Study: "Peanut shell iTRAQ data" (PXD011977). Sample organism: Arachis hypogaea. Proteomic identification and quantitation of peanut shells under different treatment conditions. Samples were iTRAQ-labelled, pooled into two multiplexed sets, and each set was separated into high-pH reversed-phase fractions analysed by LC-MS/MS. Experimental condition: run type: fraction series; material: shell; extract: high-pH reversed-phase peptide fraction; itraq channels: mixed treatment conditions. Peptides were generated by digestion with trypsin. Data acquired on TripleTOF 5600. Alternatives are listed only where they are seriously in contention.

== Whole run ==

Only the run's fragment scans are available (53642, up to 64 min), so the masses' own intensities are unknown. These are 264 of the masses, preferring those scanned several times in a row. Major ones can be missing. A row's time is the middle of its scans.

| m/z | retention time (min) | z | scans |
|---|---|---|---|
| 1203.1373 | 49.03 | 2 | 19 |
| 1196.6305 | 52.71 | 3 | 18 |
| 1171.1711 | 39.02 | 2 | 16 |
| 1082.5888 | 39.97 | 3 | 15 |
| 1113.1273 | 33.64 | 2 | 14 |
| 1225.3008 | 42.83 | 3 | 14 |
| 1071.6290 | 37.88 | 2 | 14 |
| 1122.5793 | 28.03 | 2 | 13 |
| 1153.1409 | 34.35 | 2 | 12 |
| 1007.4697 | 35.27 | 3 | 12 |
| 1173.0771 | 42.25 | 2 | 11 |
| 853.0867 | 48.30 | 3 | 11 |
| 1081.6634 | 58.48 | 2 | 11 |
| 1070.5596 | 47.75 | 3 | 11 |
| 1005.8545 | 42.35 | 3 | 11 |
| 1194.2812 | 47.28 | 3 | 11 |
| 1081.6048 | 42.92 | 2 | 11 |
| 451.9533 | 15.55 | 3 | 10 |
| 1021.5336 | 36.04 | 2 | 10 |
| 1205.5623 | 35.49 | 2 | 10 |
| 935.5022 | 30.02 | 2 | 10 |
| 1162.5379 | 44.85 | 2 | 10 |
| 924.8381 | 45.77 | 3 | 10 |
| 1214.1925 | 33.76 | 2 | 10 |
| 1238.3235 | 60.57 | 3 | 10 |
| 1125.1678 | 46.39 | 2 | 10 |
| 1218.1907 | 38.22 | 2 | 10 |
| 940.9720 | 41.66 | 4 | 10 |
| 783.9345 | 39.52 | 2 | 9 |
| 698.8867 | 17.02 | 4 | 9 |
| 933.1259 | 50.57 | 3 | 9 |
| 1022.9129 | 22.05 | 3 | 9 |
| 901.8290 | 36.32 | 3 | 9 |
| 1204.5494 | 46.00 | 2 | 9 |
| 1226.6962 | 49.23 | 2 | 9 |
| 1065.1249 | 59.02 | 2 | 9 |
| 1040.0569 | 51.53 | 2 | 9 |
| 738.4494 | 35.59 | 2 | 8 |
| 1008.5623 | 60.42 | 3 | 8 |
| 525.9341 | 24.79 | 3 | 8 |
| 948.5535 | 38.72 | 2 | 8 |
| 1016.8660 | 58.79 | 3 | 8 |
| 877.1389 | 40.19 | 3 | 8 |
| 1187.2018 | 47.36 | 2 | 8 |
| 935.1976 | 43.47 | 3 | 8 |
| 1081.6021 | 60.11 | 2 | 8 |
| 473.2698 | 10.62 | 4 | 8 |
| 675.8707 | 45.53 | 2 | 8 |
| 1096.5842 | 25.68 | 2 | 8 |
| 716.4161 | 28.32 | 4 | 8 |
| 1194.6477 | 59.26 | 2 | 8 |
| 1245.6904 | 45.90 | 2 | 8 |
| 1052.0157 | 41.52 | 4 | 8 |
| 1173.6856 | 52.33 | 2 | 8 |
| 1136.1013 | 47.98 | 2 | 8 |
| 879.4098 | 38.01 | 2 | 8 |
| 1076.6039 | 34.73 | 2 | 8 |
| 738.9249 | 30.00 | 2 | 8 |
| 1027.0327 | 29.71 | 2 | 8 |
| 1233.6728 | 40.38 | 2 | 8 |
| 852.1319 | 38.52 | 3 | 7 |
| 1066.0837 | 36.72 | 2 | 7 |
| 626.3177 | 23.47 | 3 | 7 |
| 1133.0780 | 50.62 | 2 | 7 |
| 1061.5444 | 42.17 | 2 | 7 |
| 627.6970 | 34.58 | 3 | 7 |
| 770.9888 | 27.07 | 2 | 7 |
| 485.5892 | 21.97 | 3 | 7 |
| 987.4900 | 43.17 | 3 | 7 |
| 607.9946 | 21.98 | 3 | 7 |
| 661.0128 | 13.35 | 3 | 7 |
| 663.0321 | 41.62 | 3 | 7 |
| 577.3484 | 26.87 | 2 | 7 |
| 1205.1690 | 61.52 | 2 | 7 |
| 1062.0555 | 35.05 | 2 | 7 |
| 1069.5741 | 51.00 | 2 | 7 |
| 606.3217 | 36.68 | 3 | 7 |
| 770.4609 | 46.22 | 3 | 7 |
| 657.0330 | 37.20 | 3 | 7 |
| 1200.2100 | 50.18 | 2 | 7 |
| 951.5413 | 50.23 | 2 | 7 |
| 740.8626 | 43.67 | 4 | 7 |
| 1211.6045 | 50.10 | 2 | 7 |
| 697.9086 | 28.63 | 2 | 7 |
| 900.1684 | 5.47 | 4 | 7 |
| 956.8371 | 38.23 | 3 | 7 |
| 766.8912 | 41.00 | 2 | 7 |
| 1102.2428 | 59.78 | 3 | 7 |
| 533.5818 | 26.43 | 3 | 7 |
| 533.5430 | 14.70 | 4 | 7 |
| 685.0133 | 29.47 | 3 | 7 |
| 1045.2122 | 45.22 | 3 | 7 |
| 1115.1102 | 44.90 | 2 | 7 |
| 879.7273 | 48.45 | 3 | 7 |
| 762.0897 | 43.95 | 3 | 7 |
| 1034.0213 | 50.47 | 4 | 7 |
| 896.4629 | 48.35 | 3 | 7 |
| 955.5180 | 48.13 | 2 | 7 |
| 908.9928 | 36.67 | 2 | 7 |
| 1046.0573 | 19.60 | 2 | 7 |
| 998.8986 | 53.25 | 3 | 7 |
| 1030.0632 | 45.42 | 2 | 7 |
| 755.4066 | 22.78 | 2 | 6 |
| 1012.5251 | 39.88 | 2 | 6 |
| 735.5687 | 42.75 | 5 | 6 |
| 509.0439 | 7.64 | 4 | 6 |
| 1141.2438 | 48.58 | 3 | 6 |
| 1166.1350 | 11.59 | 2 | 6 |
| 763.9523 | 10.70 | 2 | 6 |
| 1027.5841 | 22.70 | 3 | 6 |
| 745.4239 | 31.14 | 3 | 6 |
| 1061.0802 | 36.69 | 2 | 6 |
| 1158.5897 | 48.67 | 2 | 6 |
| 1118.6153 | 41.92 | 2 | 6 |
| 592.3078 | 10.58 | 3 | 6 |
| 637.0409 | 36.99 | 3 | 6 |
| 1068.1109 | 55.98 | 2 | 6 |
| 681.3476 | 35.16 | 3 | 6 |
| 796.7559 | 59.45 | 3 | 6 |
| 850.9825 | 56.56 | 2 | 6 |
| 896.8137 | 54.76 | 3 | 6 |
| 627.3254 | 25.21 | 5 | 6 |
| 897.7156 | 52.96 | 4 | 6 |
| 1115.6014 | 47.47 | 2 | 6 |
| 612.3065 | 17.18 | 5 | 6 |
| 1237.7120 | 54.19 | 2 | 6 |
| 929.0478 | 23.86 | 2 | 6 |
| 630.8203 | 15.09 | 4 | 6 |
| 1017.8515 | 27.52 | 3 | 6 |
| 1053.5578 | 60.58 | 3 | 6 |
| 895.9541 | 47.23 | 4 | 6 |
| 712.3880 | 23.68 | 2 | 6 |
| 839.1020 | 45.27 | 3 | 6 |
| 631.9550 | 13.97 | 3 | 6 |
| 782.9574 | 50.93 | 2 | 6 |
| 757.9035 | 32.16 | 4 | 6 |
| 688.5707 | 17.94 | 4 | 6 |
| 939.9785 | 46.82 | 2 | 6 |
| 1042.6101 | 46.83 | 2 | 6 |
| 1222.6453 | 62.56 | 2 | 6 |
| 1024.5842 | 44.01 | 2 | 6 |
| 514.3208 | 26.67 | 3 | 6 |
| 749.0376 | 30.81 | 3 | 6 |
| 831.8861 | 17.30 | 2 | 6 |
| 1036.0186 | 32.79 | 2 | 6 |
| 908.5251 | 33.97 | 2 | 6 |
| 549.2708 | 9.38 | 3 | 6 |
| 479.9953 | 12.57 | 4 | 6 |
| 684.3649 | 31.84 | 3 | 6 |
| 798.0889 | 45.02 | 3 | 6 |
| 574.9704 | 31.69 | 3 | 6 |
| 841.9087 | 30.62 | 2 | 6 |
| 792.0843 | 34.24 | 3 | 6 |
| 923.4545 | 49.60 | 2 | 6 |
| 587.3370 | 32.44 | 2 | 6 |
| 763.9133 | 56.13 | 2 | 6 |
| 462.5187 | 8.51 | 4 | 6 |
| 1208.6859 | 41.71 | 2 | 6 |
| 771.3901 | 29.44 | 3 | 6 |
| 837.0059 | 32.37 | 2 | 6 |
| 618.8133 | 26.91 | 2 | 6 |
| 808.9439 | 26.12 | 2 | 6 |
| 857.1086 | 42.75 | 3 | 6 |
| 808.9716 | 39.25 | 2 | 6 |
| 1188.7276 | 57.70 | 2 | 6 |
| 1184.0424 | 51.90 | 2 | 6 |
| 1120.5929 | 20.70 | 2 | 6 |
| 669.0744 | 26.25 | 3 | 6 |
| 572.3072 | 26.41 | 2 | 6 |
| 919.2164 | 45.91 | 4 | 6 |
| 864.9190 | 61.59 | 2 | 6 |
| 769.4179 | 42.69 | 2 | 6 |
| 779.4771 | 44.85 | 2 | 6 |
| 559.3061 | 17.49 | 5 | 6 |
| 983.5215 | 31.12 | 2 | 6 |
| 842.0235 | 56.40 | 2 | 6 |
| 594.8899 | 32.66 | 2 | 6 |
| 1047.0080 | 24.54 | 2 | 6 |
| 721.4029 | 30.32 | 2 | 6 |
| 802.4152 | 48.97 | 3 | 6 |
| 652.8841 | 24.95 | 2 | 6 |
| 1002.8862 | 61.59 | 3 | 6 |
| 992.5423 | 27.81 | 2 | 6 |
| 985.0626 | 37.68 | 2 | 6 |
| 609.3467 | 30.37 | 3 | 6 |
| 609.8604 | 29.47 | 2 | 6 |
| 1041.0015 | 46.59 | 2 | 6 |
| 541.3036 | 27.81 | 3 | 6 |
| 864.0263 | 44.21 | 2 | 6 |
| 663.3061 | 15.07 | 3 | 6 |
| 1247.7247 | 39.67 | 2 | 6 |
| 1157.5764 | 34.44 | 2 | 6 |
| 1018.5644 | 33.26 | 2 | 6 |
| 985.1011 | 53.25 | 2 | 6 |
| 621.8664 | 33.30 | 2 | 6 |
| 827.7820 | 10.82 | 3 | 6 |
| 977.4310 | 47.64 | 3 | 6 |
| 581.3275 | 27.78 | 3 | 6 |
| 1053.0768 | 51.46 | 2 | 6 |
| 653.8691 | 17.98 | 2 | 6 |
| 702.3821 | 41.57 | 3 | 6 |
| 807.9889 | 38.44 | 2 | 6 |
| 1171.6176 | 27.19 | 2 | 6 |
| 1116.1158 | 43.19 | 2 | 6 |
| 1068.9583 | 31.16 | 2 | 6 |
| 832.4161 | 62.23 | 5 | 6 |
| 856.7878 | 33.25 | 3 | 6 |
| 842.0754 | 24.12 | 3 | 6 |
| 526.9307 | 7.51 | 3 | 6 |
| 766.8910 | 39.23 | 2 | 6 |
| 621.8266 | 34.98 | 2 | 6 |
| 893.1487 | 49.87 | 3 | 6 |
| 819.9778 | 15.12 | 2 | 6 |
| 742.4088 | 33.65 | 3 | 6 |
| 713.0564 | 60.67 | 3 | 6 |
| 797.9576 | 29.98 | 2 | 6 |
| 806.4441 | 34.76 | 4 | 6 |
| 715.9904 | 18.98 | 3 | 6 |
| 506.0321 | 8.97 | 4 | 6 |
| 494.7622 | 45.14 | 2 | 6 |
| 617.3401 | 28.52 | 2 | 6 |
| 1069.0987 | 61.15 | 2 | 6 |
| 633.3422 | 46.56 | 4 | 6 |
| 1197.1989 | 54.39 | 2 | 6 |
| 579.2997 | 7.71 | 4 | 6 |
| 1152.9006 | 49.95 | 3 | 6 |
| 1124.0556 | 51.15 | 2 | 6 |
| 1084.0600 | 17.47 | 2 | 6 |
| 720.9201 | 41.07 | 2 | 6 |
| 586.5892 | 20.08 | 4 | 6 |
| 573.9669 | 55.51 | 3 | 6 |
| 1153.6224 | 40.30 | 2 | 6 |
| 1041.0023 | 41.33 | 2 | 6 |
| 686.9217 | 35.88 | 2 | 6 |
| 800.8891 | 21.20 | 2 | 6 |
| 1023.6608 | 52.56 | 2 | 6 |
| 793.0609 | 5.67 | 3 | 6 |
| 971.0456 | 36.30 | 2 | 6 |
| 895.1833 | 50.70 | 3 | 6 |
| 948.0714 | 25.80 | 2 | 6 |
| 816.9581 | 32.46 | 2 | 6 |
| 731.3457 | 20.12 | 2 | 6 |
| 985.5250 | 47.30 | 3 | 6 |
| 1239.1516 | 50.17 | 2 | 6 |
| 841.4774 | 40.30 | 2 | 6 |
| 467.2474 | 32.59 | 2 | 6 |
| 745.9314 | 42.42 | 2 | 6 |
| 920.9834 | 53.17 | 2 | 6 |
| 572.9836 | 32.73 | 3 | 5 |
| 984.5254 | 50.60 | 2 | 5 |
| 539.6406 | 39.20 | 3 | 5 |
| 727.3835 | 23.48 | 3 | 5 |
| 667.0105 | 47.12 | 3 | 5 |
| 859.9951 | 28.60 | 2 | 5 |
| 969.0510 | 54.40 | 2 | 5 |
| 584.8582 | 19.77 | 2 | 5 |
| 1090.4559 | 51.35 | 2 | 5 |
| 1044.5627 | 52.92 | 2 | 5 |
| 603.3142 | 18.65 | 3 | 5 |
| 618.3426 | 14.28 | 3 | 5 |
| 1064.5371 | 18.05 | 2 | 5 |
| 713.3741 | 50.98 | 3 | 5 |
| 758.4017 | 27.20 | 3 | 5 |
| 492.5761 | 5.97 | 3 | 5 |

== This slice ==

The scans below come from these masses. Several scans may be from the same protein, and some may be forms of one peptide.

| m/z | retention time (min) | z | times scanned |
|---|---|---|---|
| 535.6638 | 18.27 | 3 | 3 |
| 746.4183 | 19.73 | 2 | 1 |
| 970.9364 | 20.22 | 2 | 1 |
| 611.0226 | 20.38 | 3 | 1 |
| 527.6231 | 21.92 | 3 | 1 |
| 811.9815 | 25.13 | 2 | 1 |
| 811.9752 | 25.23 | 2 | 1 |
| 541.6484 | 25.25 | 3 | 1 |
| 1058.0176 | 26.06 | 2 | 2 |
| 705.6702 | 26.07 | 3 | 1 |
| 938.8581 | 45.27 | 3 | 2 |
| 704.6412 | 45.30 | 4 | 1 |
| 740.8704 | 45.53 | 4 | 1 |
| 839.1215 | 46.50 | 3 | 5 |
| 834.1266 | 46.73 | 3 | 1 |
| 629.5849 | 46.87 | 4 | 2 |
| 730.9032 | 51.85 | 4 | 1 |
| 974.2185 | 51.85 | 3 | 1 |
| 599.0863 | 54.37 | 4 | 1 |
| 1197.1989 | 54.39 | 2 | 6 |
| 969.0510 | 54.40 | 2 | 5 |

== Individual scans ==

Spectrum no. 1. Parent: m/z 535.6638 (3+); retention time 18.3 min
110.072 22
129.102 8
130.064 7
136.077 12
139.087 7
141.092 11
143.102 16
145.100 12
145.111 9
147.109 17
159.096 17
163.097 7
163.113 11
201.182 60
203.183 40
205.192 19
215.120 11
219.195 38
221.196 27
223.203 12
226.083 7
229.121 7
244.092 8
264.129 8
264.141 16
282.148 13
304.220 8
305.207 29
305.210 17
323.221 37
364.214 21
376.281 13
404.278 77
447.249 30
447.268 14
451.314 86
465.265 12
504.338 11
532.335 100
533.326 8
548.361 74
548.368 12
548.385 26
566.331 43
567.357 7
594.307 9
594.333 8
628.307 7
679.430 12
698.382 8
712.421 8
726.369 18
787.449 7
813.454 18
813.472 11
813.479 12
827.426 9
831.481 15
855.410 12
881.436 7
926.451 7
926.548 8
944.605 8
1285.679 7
Peak annotations:
ion	m/z
b2	532.335
y1	451.314
b1	404.278
tag ion	305.210
b5	831.481
a1	376.281
y2	548.368
b5-H2O	813.472
a2	504.338
b6-H2O	926.548
b4-H2O	712.421
Potential peptides: {"[iTRAQ8plex]-VQPTTLIPK[iTRAQ8plex]": 0.75, "none of these": 0.25}
Source protein: Hydroxymethylglutaryl-CoA synthase (Ahy_B05g079165, A0A444Z990), if the peptide is right

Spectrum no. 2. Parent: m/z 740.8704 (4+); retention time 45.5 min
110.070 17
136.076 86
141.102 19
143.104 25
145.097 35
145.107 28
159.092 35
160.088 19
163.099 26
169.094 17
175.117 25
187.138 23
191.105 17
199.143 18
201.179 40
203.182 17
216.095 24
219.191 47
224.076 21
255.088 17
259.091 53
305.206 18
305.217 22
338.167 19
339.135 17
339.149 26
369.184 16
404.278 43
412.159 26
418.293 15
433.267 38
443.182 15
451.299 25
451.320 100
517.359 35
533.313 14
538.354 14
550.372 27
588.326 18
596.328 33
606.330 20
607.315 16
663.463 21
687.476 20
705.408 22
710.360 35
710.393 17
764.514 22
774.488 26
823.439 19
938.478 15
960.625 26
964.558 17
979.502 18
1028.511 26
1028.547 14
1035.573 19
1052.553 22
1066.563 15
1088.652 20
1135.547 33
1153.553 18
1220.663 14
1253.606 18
Peak annotations:
ion	m/z
imm Y	136.076
b1	433.267
b2	596.328
b7-H2O	1135.547
y7-CH4SO	1035.573
b5	938.478
Potential peptides: {"[iTRAQ8plex]-QYNLDNTIDGFYIAPAFM[Oxidation]DK[iTRAQ8plex]": 0.90}
Source protein: Ribulose bisphosphate carboxylase/oxygenase activase, chloroplastic (Ahy_B02g060813, A0A445AJL0)

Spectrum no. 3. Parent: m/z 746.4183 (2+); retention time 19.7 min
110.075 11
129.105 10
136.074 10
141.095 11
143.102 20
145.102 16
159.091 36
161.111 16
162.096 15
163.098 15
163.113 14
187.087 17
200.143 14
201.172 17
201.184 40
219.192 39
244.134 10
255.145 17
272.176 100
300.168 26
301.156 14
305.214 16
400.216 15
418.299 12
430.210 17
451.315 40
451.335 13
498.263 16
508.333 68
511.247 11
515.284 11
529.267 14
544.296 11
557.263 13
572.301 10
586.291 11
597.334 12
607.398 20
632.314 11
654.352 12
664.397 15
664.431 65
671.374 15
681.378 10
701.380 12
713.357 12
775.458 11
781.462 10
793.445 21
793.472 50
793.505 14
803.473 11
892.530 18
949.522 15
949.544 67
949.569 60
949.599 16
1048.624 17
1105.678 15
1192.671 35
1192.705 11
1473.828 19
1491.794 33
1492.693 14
Peak annotations:
ion	m/z
a2	272.176
y2	508.333
y4	664.431
y7	949.569
y5	793.472
y1	451.315
imm W	159.091
y10	1192.671
b2	300.168
y3	607.398
y6	892.530
y8	1048.624
y5-H2O	775.458
b7-H2O	681.378
Potential peptides: {"WISGVGVEGVGK[iTRAQ8plex]": 0.99}
Source protein: a variant or close relative of Ribulose bisphosphate carboxylase/oxygenase activase, chloroplastic (Ahy_B02g060813, A0A445AJL0)

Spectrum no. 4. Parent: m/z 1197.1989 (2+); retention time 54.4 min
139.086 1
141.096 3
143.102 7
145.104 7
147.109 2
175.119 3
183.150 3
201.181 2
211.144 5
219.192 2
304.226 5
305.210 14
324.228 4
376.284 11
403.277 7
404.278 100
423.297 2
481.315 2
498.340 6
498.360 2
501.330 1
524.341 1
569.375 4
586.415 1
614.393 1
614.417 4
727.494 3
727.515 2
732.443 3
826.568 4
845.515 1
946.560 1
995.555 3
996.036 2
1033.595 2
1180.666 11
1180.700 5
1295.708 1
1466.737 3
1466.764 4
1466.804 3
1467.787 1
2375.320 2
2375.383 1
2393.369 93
Peak annotations:
ion	m/z
b1	404.278
prec	2393.369
tag ion	305.210
a1	376.284
y10	1180.666
y4	498.340
internal-PI	211.144
internal-PII	324.228
y5	569.375
b5	826.568
y13	1466.764
b3	614.417
internal-PI-CO	183.150
y18++	995.555
y1	175.119
b4	727.494
y6	732.443
y4-NH3	481.315
internal-PIIV	423.297
y9	1033.595
y7	845.515
a3	586.415
y8	946.560
y11	1295.708
b2	501.330
internal-PIIVT	524.341
Potential peptides: {"[iTRAQ8plex]-VPIIVTGNDFSTLYAPLIR": 0.99}
Source protein: a variant or close relative of Ribulose bisphosphate carboxylase/oxygenase activase, chloroplastic (Ahy_B02g060813, A0A445AJL0)

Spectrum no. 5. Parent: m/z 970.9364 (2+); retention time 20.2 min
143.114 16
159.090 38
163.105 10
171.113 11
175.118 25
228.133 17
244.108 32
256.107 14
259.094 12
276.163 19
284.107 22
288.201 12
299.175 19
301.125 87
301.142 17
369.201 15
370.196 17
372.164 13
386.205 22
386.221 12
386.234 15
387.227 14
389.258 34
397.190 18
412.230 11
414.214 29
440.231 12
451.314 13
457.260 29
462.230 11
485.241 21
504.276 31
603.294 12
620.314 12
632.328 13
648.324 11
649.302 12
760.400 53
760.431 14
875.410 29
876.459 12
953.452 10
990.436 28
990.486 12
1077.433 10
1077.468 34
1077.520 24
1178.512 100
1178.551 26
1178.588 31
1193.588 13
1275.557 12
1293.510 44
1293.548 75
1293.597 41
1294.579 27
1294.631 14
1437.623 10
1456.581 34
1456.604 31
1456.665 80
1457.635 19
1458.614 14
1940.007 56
Peak annotations:
ion	m/z
y10	1178.512
b3	301.125
y11	1293.548
y6	760.400
imm W	159.090
y3	389.258
y9	1077.468
b2	244.108
y4	504.276
y12	1456.604
b4	414.214
y7	875.410
y8	990.436
y1	175.118
b5	485.241
y2	276.163
internal-GGL	228.133
y5	632.328
y11-H2O	1275.557
a6	620.314
internal-GL	171.113
b6	648.324
Potential peptides: {"WGGLAYDTSDDQQDITR": 0.99}
Source protein: Ribulose bisphosphate carboxylase/oxygenase activase, chloroplastic (Ahy_B02g060813, A0A445AJL0)

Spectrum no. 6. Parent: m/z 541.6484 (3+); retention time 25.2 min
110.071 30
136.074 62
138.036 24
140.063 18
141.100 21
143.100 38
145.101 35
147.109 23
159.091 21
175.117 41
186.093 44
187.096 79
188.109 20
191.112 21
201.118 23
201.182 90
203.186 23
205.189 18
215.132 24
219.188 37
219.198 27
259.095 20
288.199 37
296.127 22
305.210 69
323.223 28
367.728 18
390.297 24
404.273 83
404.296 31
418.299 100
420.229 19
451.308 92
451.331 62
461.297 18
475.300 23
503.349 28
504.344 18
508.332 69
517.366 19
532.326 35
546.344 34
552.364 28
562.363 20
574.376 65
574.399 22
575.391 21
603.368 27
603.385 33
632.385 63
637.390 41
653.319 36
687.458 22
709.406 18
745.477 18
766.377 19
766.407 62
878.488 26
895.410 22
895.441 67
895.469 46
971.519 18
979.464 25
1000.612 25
Peak annotations:
ion	m/z
y1	451.308
b1	404.273
tag ion	305.210
b3	632.385
y2	637.390
b2	503.349
y5	878.488
imm W	159.091
y3++	367.728
b4	745.477
Potential peptides: {"[iTRAQ8plex]-VVEISGPWK[iTRAQ8plex]": 0.90}
Source protein: SHSP domain-containing protein (Ahy_B08g093129, A0A444Y5B8)

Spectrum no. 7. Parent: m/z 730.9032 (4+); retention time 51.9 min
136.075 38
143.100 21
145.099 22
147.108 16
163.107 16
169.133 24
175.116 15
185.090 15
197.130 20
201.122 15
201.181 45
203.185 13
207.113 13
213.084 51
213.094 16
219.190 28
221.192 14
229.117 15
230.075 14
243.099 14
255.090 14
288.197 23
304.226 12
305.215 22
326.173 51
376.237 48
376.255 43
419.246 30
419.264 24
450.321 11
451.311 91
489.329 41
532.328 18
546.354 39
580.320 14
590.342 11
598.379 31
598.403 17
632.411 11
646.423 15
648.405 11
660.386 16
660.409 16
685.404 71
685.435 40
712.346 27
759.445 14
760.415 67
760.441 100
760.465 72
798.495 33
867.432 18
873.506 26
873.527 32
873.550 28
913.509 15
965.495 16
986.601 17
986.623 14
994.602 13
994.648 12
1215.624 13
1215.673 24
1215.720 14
Peak annotations:
ion	m/z
b5	760.441
y1	451.311
y3	685.404
b2	489.329
b3	546.354
y4	798.495
b6	873.527
y2	598.379
b9	1215.673
b7	986.623
y6	994.602
Potential peptides: {"[iTRAQ8plex]-AIGVDLLNN[Deamidated]PDLVATDPVISFK[iTRAQ8plex]": 0.50, "[iTRAQ8plex]-AIGVDLLN[Deamidated]NPDLVATDPVISFK[iTRAQ8plex]": 0.35, "none of these": 0.15}
Same sequence; the site is what is uncertain.
Source protein: chitinase (Ahy_A01g003887, A0A445EUL2)

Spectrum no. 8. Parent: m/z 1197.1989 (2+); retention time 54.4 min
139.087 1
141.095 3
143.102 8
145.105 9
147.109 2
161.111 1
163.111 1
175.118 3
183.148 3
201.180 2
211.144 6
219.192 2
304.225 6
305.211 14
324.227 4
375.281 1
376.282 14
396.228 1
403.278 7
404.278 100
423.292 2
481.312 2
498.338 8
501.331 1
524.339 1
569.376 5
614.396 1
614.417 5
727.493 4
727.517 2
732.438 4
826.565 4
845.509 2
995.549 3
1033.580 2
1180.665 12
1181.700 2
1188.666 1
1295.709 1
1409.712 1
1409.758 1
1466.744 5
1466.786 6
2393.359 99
Same precursor as scan 4 and at about the same time. Recurring here: scan 4's y4, y5, y6, y7, y10, y11, y13 and y18++.
Peak annotations:
ion	m/z
b1	404.278
prec	2393.359
a1	376.282
tag ion	305.211
y10	1180.665
y4	498.338
internal-PI	211.144
b3	614.417
y5	569.376
y13	1466.744
b5	826.565
internal-PII	324.227
y6	732.438
b4	727.493
y18++	995.549
y1	175.118
internal-PI-CO	183.148
y4-NH3	481.312
internal-PIIV	423.292
y7	845.509
b2	501.331
y12	1409.758
prec-NH3++	1188.666
y11	1295.709
internal-PIIVT	524.339
Potential peptides: {"[iTRAQ8plex]-VPIIVTGNDFSTLYAPLIR": 0.99}
Source protein: a variant or close relative of Ribulose bisphosphate carboxylase/oxygenase activase, chloroplastic (Ahy_B02g060813, A0A445AJL0)

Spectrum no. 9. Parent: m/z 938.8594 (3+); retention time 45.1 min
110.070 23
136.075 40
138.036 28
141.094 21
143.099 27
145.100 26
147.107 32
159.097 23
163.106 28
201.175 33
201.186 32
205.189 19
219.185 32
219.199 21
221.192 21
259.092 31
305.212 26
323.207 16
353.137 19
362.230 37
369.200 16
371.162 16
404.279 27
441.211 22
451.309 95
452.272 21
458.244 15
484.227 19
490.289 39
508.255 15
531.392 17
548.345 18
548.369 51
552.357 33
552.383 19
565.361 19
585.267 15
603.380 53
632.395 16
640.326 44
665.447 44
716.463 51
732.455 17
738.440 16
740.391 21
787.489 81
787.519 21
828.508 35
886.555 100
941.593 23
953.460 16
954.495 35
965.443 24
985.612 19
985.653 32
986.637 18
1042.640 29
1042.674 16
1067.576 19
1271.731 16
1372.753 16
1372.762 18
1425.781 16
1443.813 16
Peak annotations:
ion	m/z
b6	886.555
y1	451.309
b5	787.489
b3	603.380
b4	716.463
y3	665.447
imm Y	136.075
b2	490.289
b1	362.230
y4	828.508
y2	552.357
b7	985.653
b8	1042.640
tag ion	305.212
y5	941.593
b12	1372.762
b11	1271.731
b13-H2O	1425.781
b13	1443.813
Potential peptides: {"[iTRAQ8plex]-GQILAVVGGGDTATEEALYLTK[iTRAQ8plex]": 0.99}
Source protein: Thioredoxin reductase (Ahy_A06g026789, A0A445CLN0)

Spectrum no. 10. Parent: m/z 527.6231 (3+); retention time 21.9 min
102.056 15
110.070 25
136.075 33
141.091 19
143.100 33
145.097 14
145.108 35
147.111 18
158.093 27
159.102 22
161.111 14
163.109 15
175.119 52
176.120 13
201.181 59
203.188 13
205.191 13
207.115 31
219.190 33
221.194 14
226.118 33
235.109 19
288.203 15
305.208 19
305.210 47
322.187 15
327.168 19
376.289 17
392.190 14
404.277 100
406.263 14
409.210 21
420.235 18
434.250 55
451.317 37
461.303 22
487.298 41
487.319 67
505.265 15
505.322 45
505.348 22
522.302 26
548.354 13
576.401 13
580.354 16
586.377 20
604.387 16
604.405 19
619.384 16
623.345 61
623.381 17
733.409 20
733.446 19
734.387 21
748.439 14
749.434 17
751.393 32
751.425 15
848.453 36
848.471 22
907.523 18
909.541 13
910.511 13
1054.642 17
Peak annotations:
ion	m/z
b1	404.277
b2-H2O	487.319
y5	623.345
y1	175.119
tag ion	305.210
b2	505.322
y1-NH3	158.093
y4	522.302
y7	848.471
y6-NH3	734.387
b3-H2O	586.377
y6-H2O	733.409
b4	733.446
b3	604.405
internal-PQT	327.168
a1	376.289
imm E	102.056
y2	322.187
y3-NH3	392.190
y1 isotope	176.120
a3	576.401
Potential peptides: {"[iTRAQ8plex]-VTVEPQTLSFR": 0.99}
Source protein: Subtilisin-like protease SBT1.5 (Ahy_B02g057863, A0A445ADC0)

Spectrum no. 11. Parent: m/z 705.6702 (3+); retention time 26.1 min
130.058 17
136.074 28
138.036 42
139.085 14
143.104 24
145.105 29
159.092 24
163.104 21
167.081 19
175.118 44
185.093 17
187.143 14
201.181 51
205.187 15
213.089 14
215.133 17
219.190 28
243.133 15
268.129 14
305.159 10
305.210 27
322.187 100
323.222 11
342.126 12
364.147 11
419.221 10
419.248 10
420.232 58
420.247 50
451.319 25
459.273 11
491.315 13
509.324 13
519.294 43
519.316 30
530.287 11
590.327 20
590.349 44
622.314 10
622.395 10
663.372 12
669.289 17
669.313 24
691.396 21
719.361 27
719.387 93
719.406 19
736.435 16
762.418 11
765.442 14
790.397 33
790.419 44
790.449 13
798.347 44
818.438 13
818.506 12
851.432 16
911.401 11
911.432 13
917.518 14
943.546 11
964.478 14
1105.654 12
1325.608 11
Peak annotations:
ion	m/z
y2	322.187
b4	719.387
b1	420.247
b3	590.349
y1	175.118
b5	790.419
y6	798.347
b2	519.316
y5	669.313
a4	691.396
y7	911.432
a2	491.315
y11	1325.608
y2-NH3	305.159
Potential peptides: {"[iTRAQ8plex]-DVAEAPSTEIEMTDFR": 0.99}
Source protein: phospholipid:diacylglycerol acyltransferase (Ahy_B09g095821, A0A444XGI9)

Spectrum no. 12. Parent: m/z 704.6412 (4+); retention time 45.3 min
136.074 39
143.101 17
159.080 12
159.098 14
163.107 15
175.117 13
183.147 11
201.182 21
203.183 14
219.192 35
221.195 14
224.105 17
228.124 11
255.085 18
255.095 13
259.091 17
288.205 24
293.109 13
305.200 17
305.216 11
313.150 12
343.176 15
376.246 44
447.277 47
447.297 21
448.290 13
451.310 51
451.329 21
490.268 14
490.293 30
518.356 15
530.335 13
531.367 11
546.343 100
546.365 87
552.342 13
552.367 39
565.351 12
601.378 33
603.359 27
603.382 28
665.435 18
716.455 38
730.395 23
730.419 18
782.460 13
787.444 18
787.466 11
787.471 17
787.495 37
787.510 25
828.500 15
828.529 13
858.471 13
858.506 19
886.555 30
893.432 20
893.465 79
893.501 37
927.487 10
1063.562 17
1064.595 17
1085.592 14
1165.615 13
Peak annotations:
ion	m/z
y1	451.310
imm Y	136.074
y2	552.367
b4	716.455
b5	787.495
b6	886.555
b2	490.293
b3	603.382
y3	665.435
y4	828.500
Potential peptides: {"[iTRAQ8plex]-GQILAVVGGGDTATEEALYLTK[iTRAQ8plex] as its M+1 isotope": 0.90}
Source protein: Thioredoxin reductase (Ahy_A06g026789, A0A445CLN0)

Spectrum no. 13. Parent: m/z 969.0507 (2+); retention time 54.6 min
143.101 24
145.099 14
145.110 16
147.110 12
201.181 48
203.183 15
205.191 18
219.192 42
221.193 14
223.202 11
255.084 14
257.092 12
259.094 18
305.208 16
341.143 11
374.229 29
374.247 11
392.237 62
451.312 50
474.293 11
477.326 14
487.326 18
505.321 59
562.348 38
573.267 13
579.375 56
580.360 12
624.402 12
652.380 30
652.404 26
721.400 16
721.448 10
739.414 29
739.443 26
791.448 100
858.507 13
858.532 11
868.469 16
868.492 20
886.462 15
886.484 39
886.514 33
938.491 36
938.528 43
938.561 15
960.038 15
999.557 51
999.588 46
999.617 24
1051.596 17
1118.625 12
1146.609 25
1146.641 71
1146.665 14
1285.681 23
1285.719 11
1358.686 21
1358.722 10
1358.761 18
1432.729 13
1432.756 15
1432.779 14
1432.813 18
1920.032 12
Peak annotations:
ion	m/z
y4	791.448
b7	1146.641
b2	505.321
y2	579.375
y1	451.312
b6	999.588
y5	938.528
b5	886.484
y2-NH3	562.348
b4	739.443
b3	652.404
b5-H2O	868.492
b2-H2O	487.326
y6	1051.596
prec-H2O++	960.038
y9	1432.779
a2	477.326
a3	624.402
y8	1285.719
internal-PDQ	341.143
b9	1358.722
Potential peptides: {"[iTRAQ8plex]-SIFSFIFPDQK[iTRAQ8plex]": 0.99}
Source protein: Mitochondrial outer membrane protein porin (Ahy_A03g010952, A0A445DP69)

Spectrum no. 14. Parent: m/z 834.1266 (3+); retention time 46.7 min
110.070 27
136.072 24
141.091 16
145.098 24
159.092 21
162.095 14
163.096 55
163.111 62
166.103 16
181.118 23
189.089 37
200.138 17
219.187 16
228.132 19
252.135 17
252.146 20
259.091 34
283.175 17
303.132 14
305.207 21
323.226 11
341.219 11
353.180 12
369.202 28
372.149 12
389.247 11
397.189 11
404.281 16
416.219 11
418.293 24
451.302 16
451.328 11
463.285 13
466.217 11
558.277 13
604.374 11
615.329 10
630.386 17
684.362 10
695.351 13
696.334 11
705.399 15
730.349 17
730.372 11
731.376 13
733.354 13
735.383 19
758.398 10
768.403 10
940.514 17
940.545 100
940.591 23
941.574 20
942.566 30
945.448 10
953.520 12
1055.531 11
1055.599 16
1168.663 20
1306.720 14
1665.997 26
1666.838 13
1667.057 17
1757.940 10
Peak annotations:
ion	m/z
b3	730.372
Potential peptides: {"[iTRAQ8plex]-FYDPQAGEVLIDGINLK[iTRAQ8plex]": 0.40, "none of these": 0.60}
Source protein: ABC transporter B family member (Ahy_B01g056340, A0A445AYQ7), if the peptide is right

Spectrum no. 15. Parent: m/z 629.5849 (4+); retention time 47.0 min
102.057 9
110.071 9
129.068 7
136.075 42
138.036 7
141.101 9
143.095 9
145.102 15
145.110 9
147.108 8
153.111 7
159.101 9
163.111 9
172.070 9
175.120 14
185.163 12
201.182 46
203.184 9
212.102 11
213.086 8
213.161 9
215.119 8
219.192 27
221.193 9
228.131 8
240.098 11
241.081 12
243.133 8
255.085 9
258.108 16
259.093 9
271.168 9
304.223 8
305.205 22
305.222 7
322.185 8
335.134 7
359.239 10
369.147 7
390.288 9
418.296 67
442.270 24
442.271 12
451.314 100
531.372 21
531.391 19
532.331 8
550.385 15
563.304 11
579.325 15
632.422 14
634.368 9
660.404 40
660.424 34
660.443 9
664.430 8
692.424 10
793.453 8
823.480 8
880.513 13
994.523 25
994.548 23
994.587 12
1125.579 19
Peak annotations:
ion	m/z
y1	451.314
b1	418.296
imm Y	136.075
b3	660.424
b6	994.548
b2	531.372
b7	1125.579
y2	550.385
a3	632.422
b5	880.513
y3	664.430
b4	823.480
internal-YGN	335.134
Potential peptides: {"[iTRAQ8plex]-LLEYGNMLVQEQENVK[iTRAQ8plex]": 0.99}
Source protein: Ribulose bisphosphate carboxylase/oxygenase activase, chloroplastic (Ahy_B02g060813, A0A445AJL0)

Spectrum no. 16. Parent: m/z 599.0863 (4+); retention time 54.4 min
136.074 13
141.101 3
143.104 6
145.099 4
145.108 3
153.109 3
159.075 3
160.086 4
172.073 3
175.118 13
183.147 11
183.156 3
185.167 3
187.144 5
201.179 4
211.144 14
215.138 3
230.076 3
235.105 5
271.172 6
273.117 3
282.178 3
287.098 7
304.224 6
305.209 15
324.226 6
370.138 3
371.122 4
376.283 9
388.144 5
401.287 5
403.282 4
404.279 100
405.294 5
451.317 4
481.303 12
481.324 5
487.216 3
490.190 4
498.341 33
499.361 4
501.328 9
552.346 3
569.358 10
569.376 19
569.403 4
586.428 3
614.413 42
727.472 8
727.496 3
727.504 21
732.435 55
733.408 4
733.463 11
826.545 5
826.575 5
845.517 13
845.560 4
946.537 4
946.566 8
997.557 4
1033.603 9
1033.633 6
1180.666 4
The same neutral mass as scan 4, at another charge and at about the same time. Recurring here: that scan's y1, y4, y5, y6, y7, y8, y9 and y10.
Peak annotations:
ion	m/z
b1	404.279
y6	732.435
b3	614.413
y4	498.341
b4	727.504
y5	569.376
tag ion	305.209
internal-PI	211.144
imm Y	136.074
y7	845.517
y1	175.118
internal-PI-CO	183.147
b2	501.328
a1	376.283
y9	1033.603
y8	946.566
internal-GND	287.098
y2-NH3	271.172
internal-PII	324.226
internal-FS	235.105
internal-TL-CO	187.144
internal-TGND	388.144
b5	826.575
y3	401.287
y10	1180.666
internal-TGN	273.117
internal-ND	230.076
a3	586.428
y5-NH3	552.346
internal-APL	282.178
internal-TG	159.075
internal-TL	215.138
Potential peptides: {"[iTRAQ8plex]-VPIIVTGNDFSTLYAPLIR": 0.99}
Source protein: a variant or close relative of Ribulose bisphosphate carboxylase/oxygenase activase, chloroplastic (Ahy_B02g060813, A0A445AJL0)

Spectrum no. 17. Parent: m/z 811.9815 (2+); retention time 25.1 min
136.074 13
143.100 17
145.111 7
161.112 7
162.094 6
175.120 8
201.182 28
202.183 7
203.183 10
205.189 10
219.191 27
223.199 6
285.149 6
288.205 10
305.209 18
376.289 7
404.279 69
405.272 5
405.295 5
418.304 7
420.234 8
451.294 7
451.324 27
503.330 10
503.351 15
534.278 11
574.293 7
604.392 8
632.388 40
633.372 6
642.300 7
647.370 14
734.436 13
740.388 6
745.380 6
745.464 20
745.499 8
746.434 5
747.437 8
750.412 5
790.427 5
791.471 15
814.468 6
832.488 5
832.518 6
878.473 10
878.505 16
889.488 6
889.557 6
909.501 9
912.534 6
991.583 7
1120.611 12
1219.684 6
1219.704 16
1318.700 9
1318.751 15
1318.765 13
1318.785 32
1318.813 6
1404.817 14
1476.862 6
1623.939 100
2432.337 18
Same neutral mass as scan 6, in a different charge state and at about the same time. The peaks in common include scan 6's b1, b2, b3, b4 and y5.
Peak annotations:
ion	m/z
b1	404.279
b3	632.388
y1	451.324
b4	745.464
y8	1219.704
y5	878.505
y4	791.471
b2	503.351
y3	734.436
y7	1120.611
a3	604.392
y6	991.583
a1	376.289
b5	832.518
Potential peptides: {"[iTRAQ8plex]-VVEISGPWK[iTRAQ8plex]": 0.99}
Source protein: SHSP domain-containing protein (Ahy_B08g093129, A0A444Y5B8)

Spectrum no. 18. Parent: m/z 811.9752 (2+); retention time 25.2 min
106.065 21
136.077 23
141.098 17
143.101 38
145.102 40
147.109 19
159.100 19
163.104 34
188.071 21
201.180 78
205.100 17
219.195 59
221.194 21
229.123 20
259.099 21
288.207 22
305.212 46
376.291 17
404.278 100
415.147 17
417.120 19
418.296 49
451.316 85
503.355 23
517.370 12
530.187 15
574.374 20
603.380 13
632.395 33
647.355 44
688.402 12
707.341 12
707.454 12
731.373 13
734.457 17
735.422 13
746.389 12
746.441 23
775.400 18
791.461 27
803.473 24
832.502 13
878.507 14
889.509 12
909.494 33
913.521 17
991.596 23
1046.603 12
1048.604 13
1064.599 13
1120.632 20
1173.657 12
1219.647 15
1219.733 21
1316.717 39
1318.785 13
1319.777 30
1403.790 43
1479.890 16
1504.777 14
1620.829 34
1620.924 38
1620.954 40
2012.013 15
Same neutral mass as scan 6, at another charge and at about the same time. Shared peaks include scan 6's b1, b2, b3, y1 and y5.
Peak annotations:
ion	m/z
b1	404.278
y1	451.316
tag ion	305.212
b3	632.395
y4	791.461
prec-NH3++	803.473
y6	991.596
b2	503.355
y7	1120.632
y3	734.457
a1	376.291
y5	878.507
b5	832.502
Potential peptides: {"[iTRAQ8plex]-VVEISGPWK[iTRAQ8plex]": 0.99}
Source protein: SHSP domain-containing protein (Ahy_B08g093129, A0A444Y5B8)

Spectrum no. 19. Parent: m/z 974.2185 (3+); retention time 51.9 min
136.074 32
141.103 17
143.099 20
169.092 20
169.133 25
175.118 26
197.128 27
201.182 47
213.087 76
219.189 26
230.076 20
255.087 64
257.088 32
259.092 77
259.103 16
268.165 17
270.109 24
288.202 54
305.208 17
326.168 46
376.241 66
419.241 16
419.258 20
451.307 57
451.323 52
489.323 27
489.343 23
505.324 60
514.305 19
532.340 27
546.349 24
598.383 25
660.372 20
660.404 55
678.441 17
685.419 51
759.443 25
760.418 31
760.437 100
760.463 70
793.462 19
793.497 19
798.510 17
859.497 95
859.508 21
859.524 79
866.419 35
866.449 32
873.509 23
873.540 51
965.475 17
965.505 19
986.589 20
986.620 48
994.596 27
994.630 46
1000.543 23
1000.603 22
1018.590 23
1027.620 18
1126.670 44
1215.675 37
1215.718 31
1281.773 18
Peak annotations:
ion	m/z
b5	760.463
y1	451.323
b6	873.540
y3	685.419
b7	986.620
y6	994.630
y2	598.383
b3	546.349
b2	489.343
y4	798.510
Potential peptides: {"[iTRAQ8plex]-AIGVDLLNNPDLVATDPVISFK[iTRAQ8plex] as its M+1 isotope": 0.55, "[iTRAQ8plex]-AIGVDLLNN[Deamidated]PDLVATDPVISFK[iTRAQ8plex]": 0.20, "[iTRAQ8plex]-AIGVDLLN[Deamidated]NPDLVATDPVISFK[iTRAQ8plex]": 0.10, "none of these": 0.15}
Source protein: chitinase (Ahy_A01g003887, A0A445EUL2)

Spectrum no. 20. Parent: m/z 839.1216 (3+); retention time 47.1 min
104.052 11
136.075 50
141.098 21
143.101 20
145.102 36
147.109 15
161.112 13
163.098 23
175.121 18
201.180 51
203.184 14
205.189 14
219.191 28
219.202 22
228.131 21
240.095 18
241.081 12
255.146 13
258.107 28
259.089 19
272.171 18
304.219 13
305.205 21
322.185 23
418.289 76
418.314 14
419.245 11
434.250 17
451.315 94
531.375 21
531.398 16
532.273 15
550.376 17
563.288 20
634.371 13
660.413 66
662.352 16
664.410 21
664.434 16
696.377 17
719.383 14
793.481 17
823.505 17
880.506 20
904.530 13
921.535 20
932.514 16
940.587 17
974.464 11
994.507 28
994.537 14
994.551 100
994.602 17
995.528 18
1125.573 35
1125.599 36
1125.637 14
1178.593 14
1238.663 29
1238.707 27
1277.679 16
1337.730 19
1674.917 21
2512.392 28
Same neutral mass as scan 15, at another charge and at about the same time. The peaks in common include that scan's b2, b3, b5, b6, b7, y1, y2 and y3.
Peak annotations:
ion	m/z
b6	994.551
y1	451.315
b1	418.289
b3	660.413
imm Y	136.075
b7	1125.599
b8	1238.663
b2	531.375
b5	880.506
y5	921.535
b9	1337.730
y2	550.376
y4	793.481
y3	664.434
y8	1277.679
imm M	104.052
Potential peptides: {"[iTRAQ8plex]-LLEYGNMLVQEQENVK[iTRAQ8plex]": 0.99}
Source protein: Ribulose bisphosphate carboxylase/oxygenase activase, chloroplastic (Ahy_B02g060813, A0A445AJL0)

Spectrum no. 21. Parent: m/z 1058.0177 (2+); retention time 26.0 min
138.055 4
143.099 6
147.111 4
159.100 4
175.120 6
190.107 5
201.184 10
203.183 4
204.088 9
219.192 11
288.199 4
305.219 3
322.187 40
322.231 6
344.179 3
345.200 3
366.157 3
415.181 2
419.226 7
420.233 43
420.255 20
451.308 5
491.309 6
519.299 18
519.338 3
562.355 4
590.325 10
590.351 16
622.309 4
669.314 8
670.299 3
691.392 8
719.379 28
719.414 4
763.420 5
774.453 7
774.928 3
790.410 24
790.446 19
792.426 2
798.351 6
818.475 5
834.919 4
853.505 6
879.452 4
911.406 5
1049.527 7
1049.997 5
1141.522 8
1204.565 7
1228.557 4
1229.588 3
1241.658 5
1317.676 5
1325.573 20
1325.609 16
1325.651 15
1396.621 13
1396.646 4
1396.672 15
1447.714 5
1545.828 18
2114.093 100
Same neutral mass as scan 11, in a different charge state and at about the same time. The peaks in common include that scan's b3, b4, b5, y1, y2, y5, y6 and y11.
Peak annotations:
ion	m/z
b1	420.233
y2	322.187
b4	719.379
b5	790.410
b2	519.299
b3	590.351
y11	1325.609
y5	669.314
y9	1141.522
a4	691.392
y1	175.120
y6	798.351
a2	491.309
b10	1317.676
y10	1228.557
y12	1396.646
a3	562.355
internal-PSTE	415.181
Potential peptides: {"[iTRAQ8plex]-DVAEAPSTEIEMTDFR": 0.99}
Source protein: phospholipid:diacylglycerol acyltransferase (Ahy_B09g095821, A0A444XGI9)

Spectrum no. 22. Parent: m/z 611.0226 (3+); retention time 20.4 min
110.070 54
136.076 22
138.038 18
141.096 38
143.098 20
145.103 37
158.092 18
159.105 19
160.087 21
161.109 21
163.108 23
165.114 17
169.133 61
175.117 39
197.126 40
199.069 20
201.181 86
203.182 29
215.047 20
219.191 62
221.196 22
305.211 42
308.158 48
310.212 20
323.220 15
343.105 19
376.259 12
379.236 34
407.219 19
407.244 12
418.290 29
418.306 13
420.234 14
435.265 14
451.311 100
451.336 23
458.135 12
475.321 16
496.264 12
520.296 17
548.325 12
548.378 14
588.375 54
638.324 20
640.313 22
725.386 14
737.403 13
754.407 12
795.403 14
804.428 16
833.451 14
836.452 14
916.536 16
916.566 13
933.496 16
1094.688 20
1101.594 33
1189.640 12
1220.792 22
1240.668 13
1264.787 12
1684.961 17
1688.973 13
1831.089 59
Peak annotations:
ion	m/z
b9-H2O++	588.375
tag ion	305.211
y1	175.117
y11	1101.594
b1	418.290
b8	1094.688
y6	638.324
y1-NH3	158.092
y9	933.496
b2	475.321
y8	836.452
y7	737.403
y12-NH3	1240.668
b10	1264.787
Potential peptides: {"[iTRAQ8plex]-LGVRPAPVVASFSAR": 0.99}
Source protein: Subtilisin-like protease SBT1.5 (Ahy_B02g057863, A0A445ADC0)

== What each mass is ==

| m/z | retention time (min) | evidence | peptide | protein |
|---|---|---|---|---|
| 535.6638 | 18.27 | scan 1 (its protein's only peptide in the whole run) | [iTRAQ8plex]-VQPTTLIPK[iTRAQ8plex] (uncertain) | Hydroxymethylglutaryl-CoA synthase (A0A444Z990), if the peptide is right (rests on one peptide) |
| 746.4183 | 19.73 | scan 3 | WISGVGVEGVGK[iTRAQ8plex] | a variant or close relative of Ribulose bisphosphate carboxylase/oxygenase activase, chloroplastic (A0A445AJL0) |
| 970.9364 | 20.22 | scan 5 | WGGLAYDTSDDQQDITR | Ribulose bisphosphate carboxylase/oxygenase activase, chloroplastic (A0A445AJL0) |
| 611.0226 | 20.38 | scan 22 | [iTRAQ8plex]-LGVRPAPVVASFSAR | Subtilisin-like protease SBT1.5 (A0A445ADC0) |
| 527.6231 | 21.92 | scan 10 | [iTRAQ8plex]-VTVEPQTLSFR | Subtilisin-like protease SBT1.5 (A0A445ADC0) |
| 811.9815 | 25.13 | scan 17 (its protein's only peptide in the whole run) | [iTRAQ8plex]-VVEISGPWK[iTRAQ8plex] | SHSP domain-containing protein (A0A444Y5B8) (rests on one peptide) |
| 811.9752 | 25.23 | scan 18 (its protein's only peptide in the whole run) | [iTRAQ8plex]-VVEISGPWK[iTRAQ8plex] | SHSP domain-containing protein (A0A444Y5B8) (rests on one peptide) |
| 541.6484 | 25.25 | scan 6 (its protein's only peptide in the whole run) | [iTRAQ8plex]-VVEISGPWK[iTRAQ8plex] | SHSP domain-containing protein (A0A444Y5B8) (rests on one peptide) |
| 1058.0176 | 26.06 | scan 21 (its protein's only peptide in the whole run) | [iTRAQ8plex]-DVAEAPSTEIEMTDFR | phospholipid:diacylglycerol acyltransferase (A0A444XGI9) (rests on one peptide) |
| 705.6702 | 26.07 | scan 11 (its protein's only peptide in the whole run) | [iTRAQ8plex]-DVAEAPSTEIEMTDFR | phospholipid:diacylglycerol acyltransferase (A0A444XGI9) (rests on one peptide) |
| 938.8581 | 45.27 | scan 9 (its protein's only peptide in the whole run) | [iTRAQ8plex]-GQILAVVGGGDTATEEALYLTK[iTRAQ8plex] | Thioredoxin reductase (A0A445CLN0) (rests on one peptide) |
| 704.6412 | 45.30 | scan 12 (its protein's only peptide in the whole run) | [iTRAQ8plex]-GQILAVVGGGDTATEEALYLTK[iTRAQ8plex] as its M+1 isotope | Thioredoxin reductase (A0A445CLN0) (rests on one peptide) |
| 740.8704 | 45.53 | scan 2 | [iTRAQ8plex]-QYNLDNTIDGFYIAPAFM[Oxidation]DK[iTRAQ8plex] | Ribulose bisphosphate carboxylase/oxygenase activase, chloroplastic (A0A445AJL0) |
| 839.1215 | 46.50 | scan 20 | [iTRAQ8plex]-LLEYGNMLVQEQENVK[iTRAQ8plex] | Ribulose bisphosphate carboxylase/oxygenase activase, chloroplastic (A0A445AJL0) |
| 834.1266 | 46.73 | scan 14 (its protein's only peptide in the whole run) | [iTRAQ8plex]-FYDPQAGEVLIDGINLK[iTRAQ8plex] (only a guess) | ABC transporter B family member (A0A445AYQ7), if the peptide is right (rests on one peptide) |
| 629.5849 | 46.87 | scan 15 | [iTRAQ8plex]-LLEYGNMLVQEQENVK[iTRAQ8plex] | Ribulose bisphosphate carboxylase/oxygenase activase, chloroplastic (A0A445AJL0) |
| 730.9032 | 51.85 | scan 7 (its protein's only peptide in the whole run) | [iTRAQ8plex]-AIGVDLLNN[Deamidated]PDLVATDPVISFK[iTRAQ8plex] (site uncertain) | chitinase (A0A445EUL2) (rests on one peptide) |
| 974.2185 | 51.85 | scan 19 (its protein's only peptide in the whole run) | [iTRAQ8plex]-AIGVDLLNNPDLVATDPVISFK[iTRAQ8plex] as its M+1 isotope (modification uncertain) | chitinase (A0A445EUL2) (rests on one peptide) |
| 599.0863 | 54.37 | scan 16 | [iTRAQ8plex]-VPIIVTGNDFSTLYAPLIR | a variant or close relative of Ribulose bisphosphate carboxylase/oxygenase activase, chloroplastic (A0A445AJL0) |
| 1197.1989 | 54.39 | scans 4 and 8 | [iTRAQ8plex]-VPIIVTGNDFSTLYAPLIR | a variant or close relative of Ribulose bisphosphate carboxylase/oxygenase activase, chloroplastic (A0A445AJL0) |
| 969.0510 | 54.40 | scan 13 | [iTRAQ8plex]-SIFSFIFPDQK[iTRAQ8plex] | Mitochondrial outer membrane protein porin (A0A445DP69) |

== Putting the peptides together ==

- Scans 2, 3, 4, 5, 8, 15, 16 and 20: 5 peptides of Ribulose bisphosphate carboxylase/oxygenase activase, chloroplastic (Ahy_B02g060813, A0A445AJL0) or of its close relatives.
- Scans 10 and 22: 2 peptides of Subtilisin-like protease SBT1.5 (Ahy_B02g057863, A0A445ADC0). These scans cover residues 510-524 and 738-748 of its 802 residues.